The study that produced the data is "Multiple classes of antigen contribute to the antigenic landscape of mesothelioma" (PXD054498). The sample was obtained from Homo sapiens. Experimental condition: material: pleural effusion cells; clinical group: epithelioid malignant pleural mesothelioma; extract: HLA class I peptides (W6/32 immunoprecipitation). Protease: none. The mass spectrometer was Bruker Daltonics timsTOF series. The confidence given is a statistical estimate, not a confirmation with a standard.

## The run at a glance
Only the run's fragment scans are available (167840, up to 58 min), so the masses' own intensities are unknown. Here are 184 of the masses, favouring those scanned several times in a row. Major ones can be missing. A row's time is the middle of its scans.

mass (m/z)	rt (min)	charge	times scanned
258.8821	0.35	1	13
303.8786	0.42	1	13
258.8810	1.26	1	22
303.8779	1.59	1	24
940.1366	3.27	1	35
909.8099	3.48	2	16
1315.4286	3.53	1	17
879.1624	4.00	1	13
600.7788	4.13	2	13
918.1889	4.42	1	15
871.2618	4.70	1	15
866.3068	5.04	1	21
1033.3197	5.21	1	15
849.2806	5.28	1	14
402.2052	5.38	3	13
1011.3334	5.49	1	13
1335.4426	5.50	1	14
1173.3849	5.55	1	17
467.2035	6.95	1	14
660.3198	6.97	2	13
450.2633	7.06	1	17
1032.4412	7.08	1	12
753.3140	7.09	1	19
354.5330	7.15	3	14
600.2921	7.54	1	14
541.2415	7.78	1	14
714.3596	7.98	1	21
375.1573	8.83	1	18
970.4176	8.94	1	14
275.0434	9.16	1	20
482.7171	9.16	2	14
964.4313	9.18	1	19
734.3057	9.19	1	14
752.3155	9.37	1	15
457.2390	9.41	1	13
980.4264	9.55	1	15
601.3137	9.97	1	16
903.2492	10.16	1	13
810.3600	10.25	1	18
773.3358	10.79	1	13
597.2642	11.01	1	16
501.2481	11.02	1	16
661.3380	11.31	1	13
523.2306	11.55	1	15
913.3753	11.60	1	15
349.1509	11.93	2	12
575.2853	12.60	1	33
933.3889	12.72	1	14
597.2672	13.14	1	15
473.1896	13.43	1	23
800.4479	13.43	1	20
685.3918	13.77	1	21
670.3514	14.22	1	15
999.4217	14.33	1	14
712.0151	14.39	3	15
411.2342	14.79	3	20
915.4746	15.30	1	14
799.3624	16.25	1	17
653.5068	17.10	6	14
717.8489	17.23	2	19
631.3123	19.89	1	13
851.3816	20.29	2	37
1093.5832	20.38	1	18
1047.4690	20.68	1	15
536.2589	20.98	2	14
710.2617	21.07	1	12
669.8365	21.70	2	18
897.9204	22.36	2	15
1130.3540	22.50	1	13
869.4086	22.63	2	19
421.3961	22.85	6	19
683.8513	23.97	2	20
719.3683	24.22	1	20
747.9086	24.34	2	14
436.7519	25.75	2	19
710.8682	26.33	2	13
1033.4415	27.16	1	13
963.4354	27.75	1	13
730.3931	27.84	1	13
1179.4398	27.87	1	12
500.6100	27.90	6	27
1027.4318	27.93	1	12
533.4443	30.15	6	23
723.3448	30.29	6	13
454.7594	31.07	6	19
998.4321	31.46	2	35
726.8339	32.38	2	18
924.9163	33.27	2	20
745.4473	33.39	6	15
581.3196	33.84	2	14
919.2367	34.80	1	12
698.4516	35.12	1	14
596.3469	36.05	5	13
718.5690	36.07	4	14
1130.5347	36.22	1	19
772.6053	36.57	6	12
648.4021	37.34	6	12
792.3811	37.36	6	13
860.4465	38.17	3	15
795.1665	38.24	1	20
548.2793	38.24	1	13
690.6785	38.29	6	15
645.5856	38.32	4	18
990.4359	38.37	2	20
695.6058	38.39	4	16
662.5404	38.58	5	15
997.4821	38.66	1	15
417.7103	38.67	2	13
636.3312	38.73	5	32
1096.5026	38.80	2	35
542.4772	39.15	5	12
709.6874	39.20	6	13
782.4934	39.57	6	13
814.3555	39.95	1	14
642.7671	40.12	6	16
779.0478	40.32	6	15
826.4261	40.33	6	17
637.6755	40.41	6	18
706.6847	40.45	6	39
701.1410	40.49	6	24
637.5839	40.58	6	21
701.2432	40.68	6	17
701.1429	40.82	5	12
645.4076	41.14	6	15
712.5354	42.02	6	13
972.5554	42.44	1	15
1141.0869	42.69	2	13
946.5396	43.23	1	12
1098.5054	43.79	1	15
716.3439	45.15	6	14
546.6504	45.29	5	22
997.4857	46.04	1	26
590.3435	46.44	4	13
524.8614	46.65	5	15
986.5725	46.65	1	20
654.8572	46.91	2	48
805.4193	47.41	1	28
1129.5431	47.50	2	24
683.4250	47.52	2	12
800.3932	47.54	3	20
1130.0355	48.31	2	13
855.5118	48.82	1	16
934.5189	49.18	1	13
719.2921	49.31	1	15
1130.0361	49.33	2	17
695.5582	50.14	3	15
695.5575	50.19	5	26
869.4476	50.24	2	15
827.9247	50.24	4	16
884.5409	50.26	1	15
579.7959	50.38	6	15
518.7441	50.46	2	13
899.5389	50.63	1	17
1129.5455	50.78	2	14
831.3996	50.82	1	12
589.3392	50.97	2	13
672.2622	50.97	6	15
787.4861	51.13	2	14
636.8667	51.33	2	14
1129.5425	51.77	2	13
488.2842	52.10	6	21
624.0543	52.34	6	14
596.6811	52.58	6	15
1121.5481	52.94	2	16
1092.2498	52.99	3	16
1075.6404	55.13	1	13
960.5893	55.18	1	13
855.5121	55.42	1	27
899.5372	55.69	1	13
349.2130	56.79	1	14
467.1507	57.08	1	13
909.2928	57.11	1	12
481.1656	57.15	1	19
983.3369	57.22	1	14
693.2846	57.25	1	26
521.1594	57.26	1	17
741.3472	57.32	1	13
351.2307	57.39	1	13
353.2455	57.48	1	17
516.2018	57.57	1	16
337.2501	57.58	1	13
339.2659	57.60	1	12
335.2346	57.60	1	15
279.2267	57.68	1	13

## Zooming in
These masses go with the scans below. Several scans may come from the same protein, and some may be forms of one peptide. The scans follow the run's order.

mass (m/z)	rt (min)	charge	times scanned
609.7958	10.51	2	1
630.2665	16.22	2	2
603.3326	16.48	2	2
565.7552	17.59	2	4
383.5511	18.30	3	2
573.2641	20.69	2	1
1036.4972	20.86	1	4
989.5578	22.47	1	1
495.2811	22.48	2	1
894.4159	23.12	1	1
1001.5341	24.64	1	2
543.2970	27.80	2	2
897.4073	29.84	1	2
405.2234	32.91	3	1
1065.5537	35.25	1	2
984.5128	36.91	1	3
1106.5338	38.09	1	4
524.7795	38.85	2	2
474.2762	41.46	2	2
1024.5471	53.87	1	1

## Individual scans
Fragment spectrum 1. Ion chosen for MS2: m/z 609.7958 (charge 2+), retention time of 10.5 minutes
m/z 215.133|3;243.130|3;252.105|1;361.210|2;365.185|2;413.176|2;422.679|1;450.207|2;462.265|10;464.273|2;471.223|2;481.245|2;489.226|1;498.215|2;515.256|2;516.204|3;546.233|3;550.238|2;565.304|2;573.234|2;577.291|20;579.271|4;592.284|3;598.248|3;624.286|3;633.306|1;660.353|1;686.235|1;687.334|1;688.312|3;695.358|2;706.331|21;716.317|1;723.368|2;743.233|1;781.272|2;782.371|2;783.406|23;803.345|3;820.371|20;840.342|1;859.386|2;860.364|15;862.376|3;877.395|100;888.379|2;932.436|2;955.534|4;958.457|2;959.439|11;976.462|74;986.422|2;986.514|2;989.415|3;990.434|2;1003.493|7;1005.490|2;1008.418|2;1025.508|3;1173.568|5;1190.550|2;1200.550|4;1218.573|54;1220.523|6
Interpretation: EIVGNEDTVSR [0.99]
From: Replication factor C subunit 2 (RFC2, P35250)
Explained peaks:
877.40: y8
976.46: y9
1218.57: prec
706.33: y6
577.29: y5
820.37: y7
860.36: y8-17
959.44: y9-17
462.27: y4
243.13: b2
803.35: y7-17
215.13: a2
688.31: y6-18
624.29: b6-18
361.21: y3
859.39: y8-18
958.46: y9-18

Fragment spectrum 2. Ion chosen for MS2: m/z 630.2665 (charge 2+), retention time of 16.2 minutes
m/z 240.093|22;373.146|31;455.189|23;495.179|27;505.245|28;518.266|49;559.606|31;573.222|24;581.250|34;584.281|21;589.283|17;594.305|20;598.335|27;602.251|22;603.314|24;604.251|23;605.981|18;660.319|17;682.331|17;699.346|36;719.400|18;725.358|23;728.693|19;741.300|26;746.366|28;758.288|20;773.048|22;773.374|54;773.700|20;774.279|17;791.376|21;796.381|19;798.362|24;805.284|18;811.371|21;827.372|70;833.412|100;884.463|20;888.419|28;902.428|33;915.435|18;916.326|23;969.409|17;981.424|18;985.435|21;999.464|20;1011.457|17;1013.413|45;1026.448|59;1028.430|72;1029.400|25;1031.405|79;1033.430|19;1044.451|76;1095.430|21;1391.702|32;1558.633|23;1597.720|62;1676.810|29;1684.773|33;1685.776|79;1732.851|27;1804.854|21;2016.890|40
Interpretation: unidentified

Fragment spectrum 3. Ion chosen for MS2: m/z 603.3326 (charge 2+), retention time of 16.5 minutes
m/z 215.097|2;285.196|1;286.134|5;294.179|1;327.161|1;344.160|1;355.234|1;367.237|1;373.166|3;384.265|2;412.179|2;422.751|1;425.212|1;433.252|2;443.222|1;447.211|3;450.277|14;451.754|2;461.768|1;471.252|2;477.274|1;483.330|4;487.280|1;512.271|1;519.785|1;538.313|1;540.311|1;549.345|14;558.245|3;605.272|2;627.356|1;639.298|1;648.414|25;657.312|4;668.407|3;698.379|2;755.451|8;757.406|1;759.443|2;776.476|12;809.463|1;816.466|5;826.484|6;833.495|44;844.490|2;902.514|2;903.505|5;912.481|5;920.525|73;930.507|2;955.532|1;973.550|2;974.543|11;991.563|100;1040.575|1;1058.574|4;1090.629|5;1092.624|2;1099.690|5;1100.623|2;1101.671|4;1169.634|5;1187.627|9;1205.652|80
Interpretation: DVASGQVVRKF [0.99]
From: WD repeat domain-containing protein 83 (WDR83, Q9BRX9)
Explained peaks:
991.56: y9
1205.65: prec
920.53: y8
833.50: y7
648.41: y5
549.35: y4
450.28: y3
776.48: y6
974.54: y9-17
903.51: y8-17
1090.63: y10
286.13: b3
816.47: y7-17
912.48: b9
657.31: b7
483.33: VVRK internal
558.25: b6
373.17: b4
759.44: y6-17
902.51: y8-18
215.10: b2
451.75: y8-18^2
433.25: y3-17
973.55: y9-18
384.27: VRK internal
412.18: b5-18
487.28: y9-18^2
294.18: y2
1040.58: b10
285.20: RK internal
512.27: b10-17^2
639.30: b7-18

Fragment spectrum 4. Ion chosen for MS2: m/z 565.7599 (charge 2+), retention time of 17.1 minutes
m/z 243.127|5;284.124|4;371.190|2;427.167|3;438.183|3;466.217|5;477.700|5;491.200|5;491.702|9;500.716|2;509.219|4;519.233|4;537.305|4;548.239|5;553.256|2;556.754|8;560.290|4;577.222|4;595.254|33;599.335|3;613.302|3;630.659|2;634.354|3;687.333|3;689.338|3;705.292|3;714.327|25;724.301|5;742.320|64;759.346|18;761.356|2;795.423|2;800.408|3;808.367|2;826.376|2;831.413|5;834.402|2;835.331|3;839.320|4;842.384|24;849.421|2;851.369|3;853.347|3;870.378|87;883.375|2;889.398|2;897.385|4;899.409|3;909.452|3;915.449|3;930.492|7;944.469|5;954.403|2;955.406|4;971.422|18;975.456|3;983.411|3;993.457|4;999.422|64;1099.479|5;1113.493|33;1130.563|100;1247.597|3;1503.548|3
Interpretation: HRDGEFQEL [0.99]
From: Mediator of RNA polymerase II transcription subunit 4 (MED4, Q9NPJ6)
Explained peaks:
870.38: b7
999.42: b8
742.32: b6
595.25: b5
714.33: a6
842.38: a7
971.42: a8
491.70: b8-17^2
556.75: prec-18^2
466.22: b4
993.46: y8
853.35: b7-17
371.19: y3-18

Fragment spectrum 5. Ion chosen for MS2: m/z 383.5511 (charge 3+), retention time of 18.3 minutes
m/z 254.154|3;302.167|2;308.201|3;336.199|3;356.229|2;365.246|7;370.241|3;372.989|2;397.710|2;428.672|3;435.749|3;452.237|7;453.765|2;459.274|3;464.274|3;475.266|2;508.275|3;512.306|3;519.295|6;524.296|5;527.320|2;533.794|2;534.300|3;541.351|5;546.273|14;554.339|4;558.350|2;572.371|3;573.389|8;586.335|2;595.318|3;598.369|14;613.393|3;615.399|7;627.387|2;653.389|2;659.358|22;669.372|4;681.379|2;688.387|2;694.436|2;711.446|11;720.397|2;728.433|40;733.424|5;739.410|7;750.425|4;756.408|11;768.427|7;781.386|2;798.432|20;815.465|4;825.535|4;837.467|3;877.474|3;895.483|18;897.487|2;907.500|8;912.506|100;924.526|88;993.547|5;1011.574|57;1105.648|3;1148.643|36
Interpretation: HVPRIWQGR [0.99]
From: Integrator complex subunit 1 (INTS1, Q8N201)
Explained peaks:
912.51: y7
1011.57: y8
1148.64: prec
659.36: y5
798.43: y6-17
895.48: y7-17
546.27: y4
815.47: y6
586.34: b5-17
681.38: PRIWQ internal

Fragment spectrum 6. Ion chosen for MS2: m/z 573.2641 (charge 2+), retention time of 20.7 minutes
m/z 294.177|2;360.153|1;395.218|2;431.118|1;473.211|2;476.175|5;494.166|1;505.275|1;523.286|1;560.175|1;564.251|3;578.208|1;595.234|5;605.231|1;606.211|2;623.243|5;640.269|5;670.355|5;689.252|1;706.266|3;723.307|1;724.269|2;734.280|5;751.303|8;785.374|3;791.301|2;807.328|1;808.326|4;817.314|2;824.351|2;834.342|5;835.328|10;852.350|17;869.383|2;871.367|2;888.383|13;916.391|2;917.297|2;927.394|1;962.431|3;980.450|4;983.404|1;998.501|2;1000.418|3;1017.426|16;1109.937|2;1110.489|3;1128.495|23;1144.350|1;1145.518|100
Interpretation: KECDFQTKF [0.99]
From: Myeloid differentiation primary response protein MyD88 (MYD88, Q99836)
Explained peaks:
1145.52: prec
852.35: b7
1017.43: y8
888.38: y7
835.33: b7-17
751.30: b6
476.18: b4
834.34: b7-18
670.36: y5
623.24: b5
734.28: b6-17
980.45: b8
564.25: prec-18^2
785.37: y6
962.43: b8-18
1000.42: y8-17
871.37: y7-17
606.21: b5-17
824.35: a7
395.22: y3
294.18: y2
505.28: y4-18
523.29: y4
605.23: b5-18
723.31: a6
494.17: CDFQ internal

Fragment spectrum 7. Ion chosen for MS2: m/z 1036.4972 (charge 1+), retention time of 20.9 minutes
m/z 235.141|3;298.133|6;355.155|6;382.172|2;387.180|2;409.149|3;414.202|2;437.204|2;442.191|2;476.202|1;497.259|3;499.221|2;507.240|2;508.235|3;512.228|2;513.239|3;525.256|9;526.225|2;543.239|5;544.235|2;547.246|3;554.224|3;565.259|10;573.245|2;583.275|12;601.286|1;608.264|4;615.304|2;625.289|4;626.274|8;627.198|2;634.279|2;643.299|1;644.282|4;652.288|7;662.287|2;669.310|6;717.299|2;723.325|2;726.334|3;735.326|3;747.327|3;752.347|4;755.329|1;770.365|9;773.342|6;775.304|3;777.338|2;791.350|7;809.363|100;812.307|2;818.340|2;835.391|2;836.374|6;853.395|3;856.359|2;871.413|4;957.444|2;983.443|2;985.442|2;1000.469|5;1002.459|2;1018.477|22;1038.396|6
Interpretation: QVPEAGSTTF [0.99]
From: Centrosomal protein of 164 kDa (CEP164, Q9UPV0)
Explained peaks:
809.36: y8
1018.48: prec-18
583.28: y6
565.26: b6-17
525.26: b5
770.37: b8
791.35: y8-18
652.29: b7-17
355.16: PEAG internal
298.13: PEA internal
669.31: b7
543.24: PEAGST internal
752.35: b8-18
871.41: b9
508.24: b5-17
853.40: b9-18
544.24: PEAGST internal 13C
442.19: PEAGS internal
512.23: y5
507.24: b5-18
437.20: y4-18

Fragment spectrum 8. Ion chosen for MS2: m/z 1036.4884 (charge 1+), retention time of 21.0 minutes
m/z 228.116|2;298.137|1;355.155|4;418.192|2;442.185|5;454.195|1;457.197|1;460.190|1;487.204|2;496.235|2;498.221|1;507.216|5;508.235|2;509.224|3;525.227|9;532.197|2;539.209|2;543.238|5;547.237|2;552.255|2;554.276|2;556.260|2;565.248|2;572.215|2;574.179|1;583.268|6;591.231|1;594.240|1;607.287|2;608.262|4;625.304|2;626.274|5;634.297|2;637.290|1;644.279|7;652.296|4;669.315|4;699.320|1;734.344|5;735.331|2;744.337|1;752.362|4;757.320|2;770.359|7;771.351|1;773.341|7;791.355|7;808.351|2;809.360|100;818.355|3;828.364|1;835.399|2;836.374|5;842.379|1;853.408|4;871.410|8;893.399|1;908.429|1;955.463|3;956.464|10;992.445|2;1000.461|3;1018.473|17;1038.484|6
Same precursor as scan 7 and at about the same time. Recurring here: scan 7's b7, b8, b9, y6 and y8.
Interpretation: QVPEAGSTTF [0.99]
From: Centrosomal protein of 164 kDa (CEP164, Q9UPV0)
Explained peaks:
809.36: y8
1018.47: prec-18
871.41: b9
791.36: y8-18
770.36: b8
583.27: y6
543.24: PEAGST internal
442.19: PEAGS internal
669.32: b7
355.16: PEAG internal
508.24: b5-17
908.43: y9
298.14: PEA internal
771.35: b8 13C

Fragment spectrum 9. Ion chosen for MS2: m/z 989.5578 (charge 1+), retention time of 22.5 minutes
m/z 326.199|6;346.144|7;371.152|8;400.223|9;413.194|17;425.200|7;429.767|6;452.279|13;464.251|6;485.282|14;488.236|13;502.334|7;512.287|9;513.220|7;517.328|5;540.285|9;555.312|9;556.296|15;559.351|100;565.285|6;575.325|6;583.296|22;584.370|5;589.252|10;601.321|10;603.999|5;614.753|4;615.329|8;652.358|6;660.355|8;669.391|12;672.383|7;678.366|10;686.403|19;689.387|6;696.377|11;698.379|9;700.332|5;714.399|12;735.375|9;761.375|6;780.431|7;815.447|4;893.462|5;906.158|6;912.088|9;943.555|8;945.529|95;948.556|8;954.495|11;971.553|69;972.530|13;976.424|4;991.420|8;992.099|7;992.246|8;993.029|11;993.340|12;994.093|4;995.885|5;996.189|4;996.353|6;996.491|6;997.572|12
Interpretation: TTVEGLITR [0.99]
From: Zinc finger protein ZPR1 (ZPR1, O75312)
Explained peaks:
559.35: y5
971.55: prec-18
583.30: b6-18
686.40: a7
413.19: b4-18
972.53: prec-17
488.24: b5
714.40: b7
696.38: b7-18
601.32: b6
502.33: y4
815.45: b8

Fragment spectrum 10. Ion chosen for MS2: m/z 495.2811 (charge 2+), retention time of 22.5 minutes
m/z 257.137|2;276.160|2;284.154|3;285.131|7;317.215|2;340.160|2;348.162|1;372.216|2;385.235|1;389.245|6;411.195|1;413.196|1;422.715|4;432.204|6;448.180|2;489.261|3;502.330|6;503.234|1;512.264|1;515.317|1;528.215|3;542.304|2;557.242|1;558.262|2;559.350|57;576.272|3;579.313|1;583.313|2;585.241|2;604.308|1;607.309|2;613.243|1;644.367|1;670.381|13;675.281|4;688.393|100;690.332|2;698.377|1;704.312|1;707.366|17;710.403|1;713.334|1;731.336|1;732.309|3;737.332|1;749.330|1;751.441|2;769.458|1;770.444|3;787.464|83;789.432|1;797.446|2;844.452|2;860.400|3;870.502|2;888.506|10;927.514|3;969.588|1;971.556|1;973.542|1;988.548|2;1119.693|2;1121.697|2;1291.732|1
Interpretation: TTVEGLITR [0.99]
From: Zinc finger protein ZPR1 (ZPR1, O75312)
Explained peaks:
688.39: y6
787.46: y7
559.35: y5
670.38: y6-18
888.51: y8
502.33: y4
389.25: y3
284.15: b3-18
372.22: y3-17
276.16: y2
870.50: y8-18
413.20: b4-18
385.24: GLIT internal
Apparently also in the isolation window: FHFAGDGKL, charge 2, m/z 496.25; its peaks: b2 285.13, y3 317.22, b3 432.20, y5 489.26, b4 503.23, b6 675.28, y7 707.37, b7 732.31, b8 860.40

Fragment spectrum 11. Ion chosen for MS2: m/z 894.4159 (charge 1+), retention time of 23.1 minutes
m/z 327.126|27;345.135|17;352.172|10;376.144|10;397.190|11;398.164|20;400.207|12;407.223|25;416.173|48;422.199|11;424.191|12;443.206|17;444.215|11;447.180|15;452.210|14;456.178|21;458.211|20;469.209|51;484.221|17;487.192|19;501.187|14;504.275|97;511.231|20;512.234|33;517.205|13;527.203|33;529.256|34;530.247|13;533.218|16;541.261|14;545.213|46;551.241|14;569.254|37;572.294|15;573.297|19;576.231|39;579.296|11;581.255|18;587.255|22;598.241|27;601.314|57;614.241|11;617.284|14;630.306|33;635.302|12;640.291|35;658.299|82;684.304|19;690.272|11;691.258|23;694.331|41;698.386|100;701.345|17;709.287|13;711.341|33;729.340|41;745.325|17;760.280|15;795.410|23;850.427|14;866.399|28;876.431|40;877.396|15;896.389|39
Interpretation: EAIESGAAF [0.99]
From: Activating signal cointegrator 1 complex subunit 3 (ASCC3, Q8N3C0)
Explained peaks:
658.30: b7
694.33: y7
729.34: b8
876.43: prec-18
569.25: b6-18
640.29: b7-18
630.31: a7
512.23: b5-18
711.34: b8-18
587.26: b6
581.26: y6
701.35: a8
443.21: b4
345.14: ESGA internal
877.40: prec-17
452.21: y5
530.25: b5

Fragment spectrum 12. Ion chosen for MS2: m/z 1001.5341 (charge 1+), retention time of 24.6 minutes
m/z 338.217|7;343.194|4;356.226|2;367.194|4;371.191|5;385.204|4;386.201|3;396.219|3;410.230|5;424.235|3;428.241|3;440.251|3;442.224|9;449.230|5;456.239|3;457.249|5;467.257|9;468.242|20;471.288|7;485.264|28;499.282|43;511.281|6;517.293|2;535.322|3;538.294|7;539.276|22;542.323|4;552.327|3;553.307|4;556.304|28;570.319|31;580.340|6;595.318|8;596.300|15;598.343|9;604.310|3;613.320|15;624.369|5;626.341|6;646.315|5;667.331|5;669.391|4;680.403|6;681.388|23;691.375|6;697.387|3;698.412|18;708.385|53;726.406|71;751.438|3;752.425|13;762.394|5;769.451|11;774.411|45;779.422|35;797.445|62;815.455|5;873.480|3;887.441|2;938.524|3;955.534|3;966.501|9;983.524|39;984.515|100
Interpretation: QVKEAGIAW [0.99]
From: Integrator complex subunit 1 (INTS1, Q8N201)
Explained peaks:
984.52: prec-17
726.41: b7
797.45: b8
708.39: b7-18
774.41: y7
983.52: prec-18
779.42: b8-18
556.30: b5
485.26: b4
539.28: b5-17
468.24: b4-17
698.41: a7
613.32: b6
596.30: b6-17
769.45: a8
467.26: b4-18
595.32: b6-18
538.29: b5-18
371.19: EAGI internal
646.32: y6
873.48: y8
386.20: KEAG internal
428.24: VKEA internal
356.23: b3

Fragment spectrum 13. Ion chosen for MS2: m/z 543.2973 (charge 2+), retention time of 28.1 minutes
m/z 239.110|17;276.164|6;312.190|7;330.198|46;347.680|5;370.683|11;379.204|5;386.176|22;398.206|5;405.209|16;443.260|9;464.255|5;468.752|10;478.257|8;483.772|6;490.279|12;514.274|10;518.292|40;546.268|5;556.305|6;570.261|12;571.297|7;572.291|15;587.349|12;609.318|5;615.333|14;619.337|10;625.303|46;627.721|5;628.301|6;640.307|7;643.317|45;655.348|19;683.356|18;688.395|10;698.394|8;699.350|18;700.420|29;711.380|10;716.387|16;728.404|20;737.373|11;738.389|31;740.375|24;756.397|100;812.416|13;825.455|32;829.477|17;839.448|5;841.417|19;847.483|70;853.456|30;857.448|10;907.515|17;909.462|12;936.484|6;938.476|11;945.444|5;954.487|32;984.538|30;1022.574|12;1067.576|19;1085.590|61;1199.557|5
Interpretation: THFKELPTL [0.99]
From: B-cell scaffold protein with ankyrin repeats (BANK1, Q8NDB2)
Explained peaks:
756.40: b6
847.48: y7
1085.59: prec
330.20: y3
625.30: b5-18
643.32: b5
518.29: FKEL internal
825.46: a7
954.49: b8
738.39: b6-18
853.46: b7
984.54: y8
700.42: y6
386.18: b3
728.40: a6
239.11: b2
829.48: y7-18
405.21: FKE internal
514.27: b4
468.75: b8-18^2
312.19: y3-18
276.16: FK internal
936.48: b8-18
483.77: y8-18^2

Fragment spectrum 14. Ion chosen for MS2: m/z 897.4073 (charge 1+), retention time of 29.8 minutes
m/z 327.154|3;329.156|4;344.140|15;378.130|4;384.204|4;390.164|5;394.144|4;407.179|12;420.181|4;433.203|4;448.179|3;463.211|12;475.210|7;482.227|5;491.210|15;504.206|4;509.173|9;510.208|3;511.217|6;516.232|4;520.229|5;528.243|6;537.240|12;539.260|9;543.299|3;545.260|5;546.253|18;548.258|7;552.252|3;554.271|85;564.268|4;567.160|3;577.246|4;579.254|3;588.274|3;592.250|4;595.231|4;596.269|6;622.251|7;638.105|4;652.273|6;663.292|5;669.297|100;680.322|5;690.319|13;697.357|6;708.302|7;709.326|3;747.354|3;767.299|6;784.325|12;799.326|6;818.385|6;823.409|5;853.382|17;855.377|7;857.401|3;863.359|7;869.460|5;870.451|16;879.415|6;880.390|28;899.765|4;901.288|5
Interpretation: IDDFMTR [0.90]
Explained peaks:
669.30: y5
554.27: y4
344.14: b3
491.21: b4
784.33: y6
537.24: y4-17
463.21: a4
509.17: DDFM internal
622.25: b5
652.27: y5-17
767.30: y6-17
378.13: DDF internal
394.14: DFM internal

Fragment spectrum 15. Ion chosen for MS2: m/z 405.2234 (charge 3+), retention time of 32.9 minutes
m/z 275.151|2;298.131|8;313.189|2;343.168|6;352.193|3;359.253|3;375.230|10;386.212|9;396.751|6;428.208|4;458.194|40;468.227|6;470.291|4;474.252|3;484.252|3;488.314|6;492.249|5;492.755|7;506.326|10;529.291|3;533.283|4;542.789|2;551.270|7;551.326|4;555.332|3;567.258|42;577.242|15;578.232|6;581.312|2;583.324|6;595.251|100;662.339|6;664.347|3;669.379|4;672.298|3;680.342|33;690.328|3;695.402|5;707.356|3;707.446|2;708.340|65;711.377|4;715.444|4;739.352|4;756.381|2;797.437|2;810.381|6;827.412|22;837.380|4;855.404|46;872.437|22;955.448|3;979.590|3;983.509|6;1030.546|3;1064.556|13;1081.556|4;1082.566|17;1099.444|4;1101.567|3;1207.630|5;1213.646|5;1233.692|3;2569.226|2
Interpretation: (+42.01)-GSRDHLFKVL [0.99]
From: Ras-related protein Rab-7L1 (RAB29, O14966)
Explained peaks:
595.25: b5
708.34: b6
855.40: b7
567.26: a5
458.19: b4
680.34: a6
827.41: a7
1082.57: b9
577.24: b5-18
1064.56: b9-18
506.33: y4
375.23: FKV internal
298.13: b5^2
983.51: b8
343.17: b3
488.31: y4-18
578.23: b5-17
1213.65: prec
492.25: b8^2
837.38: b7-18
533.28: b9-17^2
428.21: b7^2
359.25: y3
690.33: b6-18

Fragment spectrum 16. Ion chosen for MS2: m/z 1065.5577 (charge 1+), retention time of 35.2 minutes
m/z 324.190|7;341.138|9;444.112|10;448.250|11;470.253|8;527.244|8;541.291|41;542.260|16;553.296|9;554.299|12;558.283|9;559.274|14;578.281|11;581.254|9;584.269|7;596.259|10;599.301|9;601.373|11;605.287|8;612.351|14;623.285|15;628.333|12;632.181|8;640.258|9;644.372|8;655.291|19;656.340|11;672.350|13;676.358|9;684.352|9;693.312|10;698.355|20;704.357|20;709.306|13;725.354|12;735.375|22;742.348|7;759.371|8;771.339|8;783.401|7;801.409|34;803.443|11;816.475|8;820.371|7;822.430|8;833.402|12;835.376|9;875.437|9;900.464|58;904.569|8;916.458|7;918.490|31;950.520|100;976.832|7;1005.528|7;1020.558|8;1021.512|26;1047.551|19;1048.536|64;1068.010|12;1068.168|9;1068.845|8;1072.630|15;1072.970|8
Interpretation: DTVSRLEVF [0.98]
From: Replication factor C subunit 2 (RFC2, P35250)
Explained peaks:
950.52: y8
1048.54: prec-17
900.46: b8
801.41: b7
1047.55: prec-18
542.26: b5-17
559.27: b5
672.35: b6
783.40: b7-18

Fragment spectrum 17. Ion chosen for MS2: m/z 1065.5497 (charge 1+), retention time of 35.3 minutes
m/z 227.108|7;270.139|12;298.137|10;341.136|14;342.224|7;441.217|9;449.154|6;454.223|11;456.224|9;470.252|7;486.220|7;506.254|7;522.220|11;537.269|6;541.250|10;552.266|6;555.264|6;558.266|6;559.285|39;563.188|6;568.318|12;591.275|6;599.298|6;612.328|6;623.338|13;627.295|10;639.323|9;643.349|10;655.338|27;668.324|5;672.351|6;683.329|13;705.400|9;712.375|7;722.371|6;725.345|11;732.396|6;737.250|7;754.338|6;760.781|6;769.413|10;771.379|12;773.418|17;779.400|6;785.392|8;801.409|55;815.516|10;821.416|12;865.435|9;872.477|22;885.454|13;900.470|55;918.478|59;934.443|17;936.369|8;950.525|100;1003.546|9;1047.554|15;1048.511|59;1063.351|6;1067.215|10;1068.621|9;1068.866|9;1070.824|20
Same precursor as scan 16 and at about the same time. Recurring here: scan 16's b5, b6, b7, b8 and y8.
Interpretation: DTVSRLEVF [0.99]
From: Replication factor C subunit 2 (RFC2, P35250)
Explained peaks:
950.53: y8
1048.51: prec-17
900.47: b8
801.41: b7
559.29: b5
655.34: b6-17
872.48: a8
773.42: a7
1047.55: prec-18
672.35: b6
732.40: y6-18

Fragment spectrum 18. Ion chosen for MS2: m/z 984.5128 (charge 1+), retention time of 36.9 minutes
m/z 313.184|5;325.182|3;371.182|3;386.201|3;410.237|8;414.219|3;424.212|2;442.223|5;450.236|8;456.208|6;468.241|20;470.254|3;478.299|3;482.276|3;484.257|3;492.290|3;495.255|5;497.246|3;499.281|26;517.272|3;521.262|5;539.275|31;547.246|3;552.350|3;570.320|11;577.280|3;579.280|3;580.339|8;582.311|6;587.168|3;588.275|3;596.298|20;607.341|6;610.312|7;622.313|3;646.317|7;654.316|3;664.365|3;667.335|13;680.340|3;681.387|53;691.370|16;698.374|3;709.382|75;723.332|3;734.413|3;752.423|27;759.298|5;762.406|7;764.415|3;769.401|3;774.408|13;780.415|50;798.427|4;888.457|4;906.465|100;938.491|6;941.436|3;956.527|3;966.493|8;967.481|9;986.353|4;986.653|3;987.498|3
Relative to scan 12, this peptide measures about 17.02 Da lighter. The peaks in common include scan 12's y6 and y7. Shifted by that mass: that scan's b4 to 468.24, b5 to 539.28, b6 to 596.30, b7 to 709.38, b8 to 780.42.
Interpretation: (-17.03)-QVKEAGIAW [0.99]
From: Integrator complex subunit 1 (INTS1, Q8N201)
Explained peaks:
709.38: b7
681.39: a7
780.42: b8
539.28: b5
752.42: a8
596.30: b6
468.24: b4
691.37: b7-18
774.41: y7
967.48: prec-17
966.49: prec-18
762.41: b8-18
646.32: y6
521.26: b5-18
313.18: AGIA internal
517.27: y5
386.20: KEAG internal

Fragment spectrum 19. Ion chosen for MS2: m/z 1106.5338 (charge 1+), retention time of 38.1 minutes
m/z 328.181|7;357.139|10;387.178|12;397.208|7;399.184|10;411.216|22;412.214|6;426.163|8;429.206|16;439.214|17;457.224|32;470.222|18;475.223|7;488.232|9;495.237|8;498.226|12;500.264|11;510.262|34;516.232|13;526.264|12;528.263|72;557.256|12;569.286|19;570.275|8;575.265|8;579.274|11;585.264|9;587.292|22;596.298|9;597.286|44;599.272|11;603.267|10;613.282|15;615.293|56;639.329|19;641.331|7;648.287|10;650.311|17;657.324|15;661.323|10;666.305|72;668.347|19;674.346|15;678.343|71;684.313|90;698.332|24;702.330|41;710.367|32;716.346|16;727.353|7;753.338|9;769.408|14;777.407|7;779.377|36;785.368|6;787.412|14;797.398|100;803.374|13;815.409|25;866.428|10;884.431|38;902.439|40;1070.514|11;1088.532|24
Interpretation: EVVEASSLSW [0.99]
From: Vesicle transport protein SFT2B (SFT2D2, O95562)
Explained peaks:
797.40: b8-18
684.31: b7-18
528.26: b5
615.29: b6
597.29: b6-18
702.33: b7
902.44: b9
884.43: b9-18
457.22: b4
815.41: b8
1088.53: prec-18
587.29: a6
650.31: y6
787.41: a8
500.26: a5
579.27: y5
328.18: b3

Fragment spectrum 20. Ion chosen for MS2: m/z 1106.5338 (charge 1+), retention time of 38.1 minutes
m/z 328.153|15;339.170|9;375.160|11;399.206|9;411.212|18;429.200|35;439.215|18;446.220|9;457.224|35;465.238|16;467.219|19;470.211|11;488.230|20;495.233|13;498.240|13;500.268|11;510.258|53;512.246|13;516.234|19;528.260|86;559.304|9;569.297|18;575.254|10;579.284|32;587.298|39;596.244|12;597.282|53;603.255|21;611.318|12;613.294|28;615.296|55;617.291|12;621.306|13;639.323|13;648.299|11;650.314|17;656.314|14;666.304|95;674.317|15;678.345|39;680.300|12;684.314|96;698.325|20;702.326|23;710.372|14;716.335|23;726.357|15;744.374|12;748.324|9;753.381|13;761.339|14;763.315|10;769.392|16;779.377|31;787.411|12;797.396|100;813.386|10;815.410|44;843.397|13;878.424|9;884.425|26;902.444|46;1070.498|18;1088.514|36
The same precursor as scan 19 and at about the same time. Recurring here: that scan's b4, b5, b6, b7, b8, b9, y5 and y6.
Interpretation: EVVEASSLSW [0.99]
From: Vesicle transport protein SFT2B (SFT2D2, O95562)
Explained peaks:
797.40: b8-18
684.31: b7-18
528.26: b5
615.30: b6
597.28: b6-18
510.26: b5-18
902.44: b9
815.41: b8
587.30: a6
1088.51: prec-18
457.22: b4
579.28: y5
884.43: b9-18
702.33: b7
650.31: y6
761.34: y7-18
787.41: a8
500.27: a5
878.42: y8

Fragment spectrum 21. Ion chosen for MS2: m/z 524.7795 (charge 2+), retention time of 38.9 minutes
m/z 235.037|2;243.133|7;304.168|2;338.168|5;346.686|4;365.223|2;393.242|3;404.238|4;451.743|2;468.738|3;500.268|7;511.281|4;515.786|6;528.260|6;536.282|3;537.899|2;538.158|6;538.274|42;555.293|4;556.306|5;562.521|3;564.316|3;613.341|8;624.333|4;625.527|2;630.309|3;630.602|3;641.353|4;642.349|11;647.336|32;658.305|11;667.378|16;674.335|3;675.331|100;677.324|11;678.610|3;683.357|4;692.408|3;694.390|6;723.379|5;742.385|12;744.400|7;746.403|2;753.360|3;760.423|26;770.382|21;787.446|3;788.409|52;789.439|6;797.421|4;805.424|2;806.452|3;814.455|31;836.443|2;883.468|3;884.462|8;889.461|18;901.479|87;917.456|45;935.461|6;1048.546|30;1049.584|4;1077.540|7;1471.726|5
Interpretation: FSFRHLEL [0.99]
From: B-cell scaffold protein with ankyrin repeats (BANK1, Q8NDB2)
Explained peaks:
675.33: b5
901.48: y7
788.41: b6
917.46: b7
538.27: b4
647.34: a5
814.46: y6
1048.55: prec
760.42: a6
889.46: a7
667.38: y5
658.31: b5-17
884.46: y7-17
243.13: y2-18
528.26: SFRH internal
338.17: b5^2
511.28: y4
797.42: y6-17
536.28: RHLE internal
883.47: y7-18
304.17: FR internal

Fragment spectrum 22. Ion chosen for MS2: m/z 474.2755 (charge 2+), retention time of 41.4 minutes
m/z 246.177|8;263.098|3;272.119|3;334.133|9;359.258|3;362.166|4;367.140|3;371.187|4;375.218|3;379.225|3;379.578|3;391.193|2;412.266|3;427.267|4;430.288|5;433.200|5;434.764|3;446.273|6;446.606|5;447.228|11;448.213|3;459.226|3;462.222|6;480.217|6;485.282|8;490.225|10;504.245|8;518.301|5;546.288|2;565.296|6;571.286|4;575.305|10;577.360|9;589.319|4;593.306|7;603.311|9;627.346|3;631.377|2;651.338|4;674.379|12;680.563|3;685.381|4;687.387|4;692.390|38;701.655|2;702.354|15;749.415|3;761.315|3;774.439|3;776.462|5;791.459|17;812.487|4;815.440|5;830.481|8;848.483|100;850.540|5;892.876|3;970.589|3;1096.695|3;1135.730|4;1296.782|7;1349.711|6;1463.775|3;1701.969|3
Interpretation: VGVDFALKV [0.99]
From: Ras-related protein Rab-7L1 (RAB29, O14966)
Explained peaks:
848.48: y8
692.39: y6
791.46: y7
702.35: b7
674.38: y6-18
334.13: DFA internal
577.36: y5
246.18: y2
830.48: b8
433.20: VDFA internal
430.29: y4
571.29: b6-18
812.49: b8-18
362.17: VDF internal
371.19: b4
359.26: y3
774.44: y7-17
263.10: DF internal
272.12: GVD internal

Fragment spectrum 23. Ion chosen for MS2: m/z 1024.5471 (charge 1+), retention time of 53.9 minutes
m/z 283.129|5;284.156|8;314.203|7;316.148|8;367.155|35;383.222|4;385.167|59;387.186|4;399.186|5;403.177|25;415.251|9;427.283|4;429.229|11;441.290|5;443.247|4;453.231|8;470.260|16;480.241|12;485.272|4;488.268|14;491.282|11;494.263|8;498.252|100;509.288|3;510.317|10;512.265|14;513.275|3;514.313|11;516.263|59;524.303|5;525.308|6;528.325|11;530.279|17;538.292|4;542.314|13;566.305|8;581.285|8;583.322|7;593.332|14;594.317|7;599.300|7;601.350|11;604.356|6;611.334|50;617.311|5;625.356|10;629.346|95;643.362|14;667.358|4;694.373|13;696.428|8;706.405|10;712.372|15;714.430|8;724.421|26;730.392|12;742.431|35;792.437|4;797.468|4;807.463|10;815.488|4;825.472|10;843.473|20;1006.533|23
Interpretation: DVTSILLTY [0.95]
From: Sodium/myo-inositol cotransporter (SLC5A3, P53794)
Explained peaks:
498.25: b5-18
629.35: b6
516.26: b5
385.17: b4-18
611.33: b6-18
742.43: b7
724.42: b7-18
403.18: b4
1006.53: prec-18
843.47: b8
488.27: a5
601.35: a6
491.28: y4-18
825.47: b8-18
415.25: TSIL internal
316.15: b3
714.43: a7
314.20: SIL internal
604.36: y5-18
283.13: y2
427.28: SILL internal
792.44: y7-18
815.49: a8
509.29: y4

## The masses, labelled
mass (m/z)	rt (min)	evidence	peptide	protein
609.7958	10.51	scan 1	EIVGNEDTVSR	RFC2
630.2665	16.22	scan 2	not assigned	-
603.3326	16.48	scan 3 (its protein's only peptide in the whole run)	DVASGQVVRKF	WDR83 (rests on one peptide)
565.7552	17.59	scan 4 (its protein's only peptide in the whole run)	HRDGEFQEL	MED4 (rests on one peptide)
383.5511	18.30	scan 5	HVPRIWQGR	INTS1
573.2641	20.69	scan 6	KECDFQTKF	MYD88
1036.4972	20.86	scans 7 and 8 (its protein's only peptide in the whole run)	QVPEAGSTTF	CEP164 (rests on one peptide)
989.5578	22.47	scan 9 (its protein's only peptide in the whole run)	TTVEGLITR	ZPR1 (rests on one peptide)
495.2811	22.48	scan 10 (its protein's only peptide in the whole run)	TTVEGLITR	ZPR1 (rests on one peptide)
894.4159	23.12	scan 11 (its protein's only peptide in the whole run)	EAIESGAAF	ASCC3 (rests on one peptide)
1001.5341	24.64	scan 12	QVKEAGIAW	INTS1
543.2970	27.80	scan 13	THFKELPTL	BANK1
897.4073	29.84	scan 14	IDDFMTR	-
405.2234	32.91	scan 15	(+42.01)-GSRDHLFKVL	RAB29
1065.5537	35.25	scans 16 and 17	DTVSRLEVF	RFC2
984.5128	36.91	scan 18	(-17.03)-QVKEAGIAW	INTS1
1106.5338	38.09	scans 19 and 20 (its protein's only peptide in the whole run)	EVVEASSLSW	SFT2D2 (rests on one peptide)
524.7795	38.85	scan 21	FSFRHLEL	BANK1
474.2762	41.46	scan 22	VGVDFALKV	RAB29
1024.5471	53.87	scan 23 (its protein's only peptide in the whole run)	DVTSILLTY	SLC5A3 (rests on one peptide)

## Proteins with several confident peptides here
- Scans 1, 16 and 17: 2 peptides of Replication factor C subunit 2 (RFC2, P35250). These scans cover residues 49-63 of its 354 residues.
- Scans 5, 12 and 18: 2 peptides of Integrator complex subunit 1 (INTS1, Q8N201). These scans cover residues 556-564 and 1703-1711 of its 2190 residues.
- Scans 13 and 21: 2 peptides of B-cell scaffold protein with ankyrin repeats (BANK1, Q8NDB2). These scans cover residues 65-72 and 338-346 of its 785 residues.
- Scans 15 and 22: 2 peptides of Ras-related protein Rab-7L1 (RAB29, O14966). These scans cover residues 2-11 and 40-48 of its 203 residues.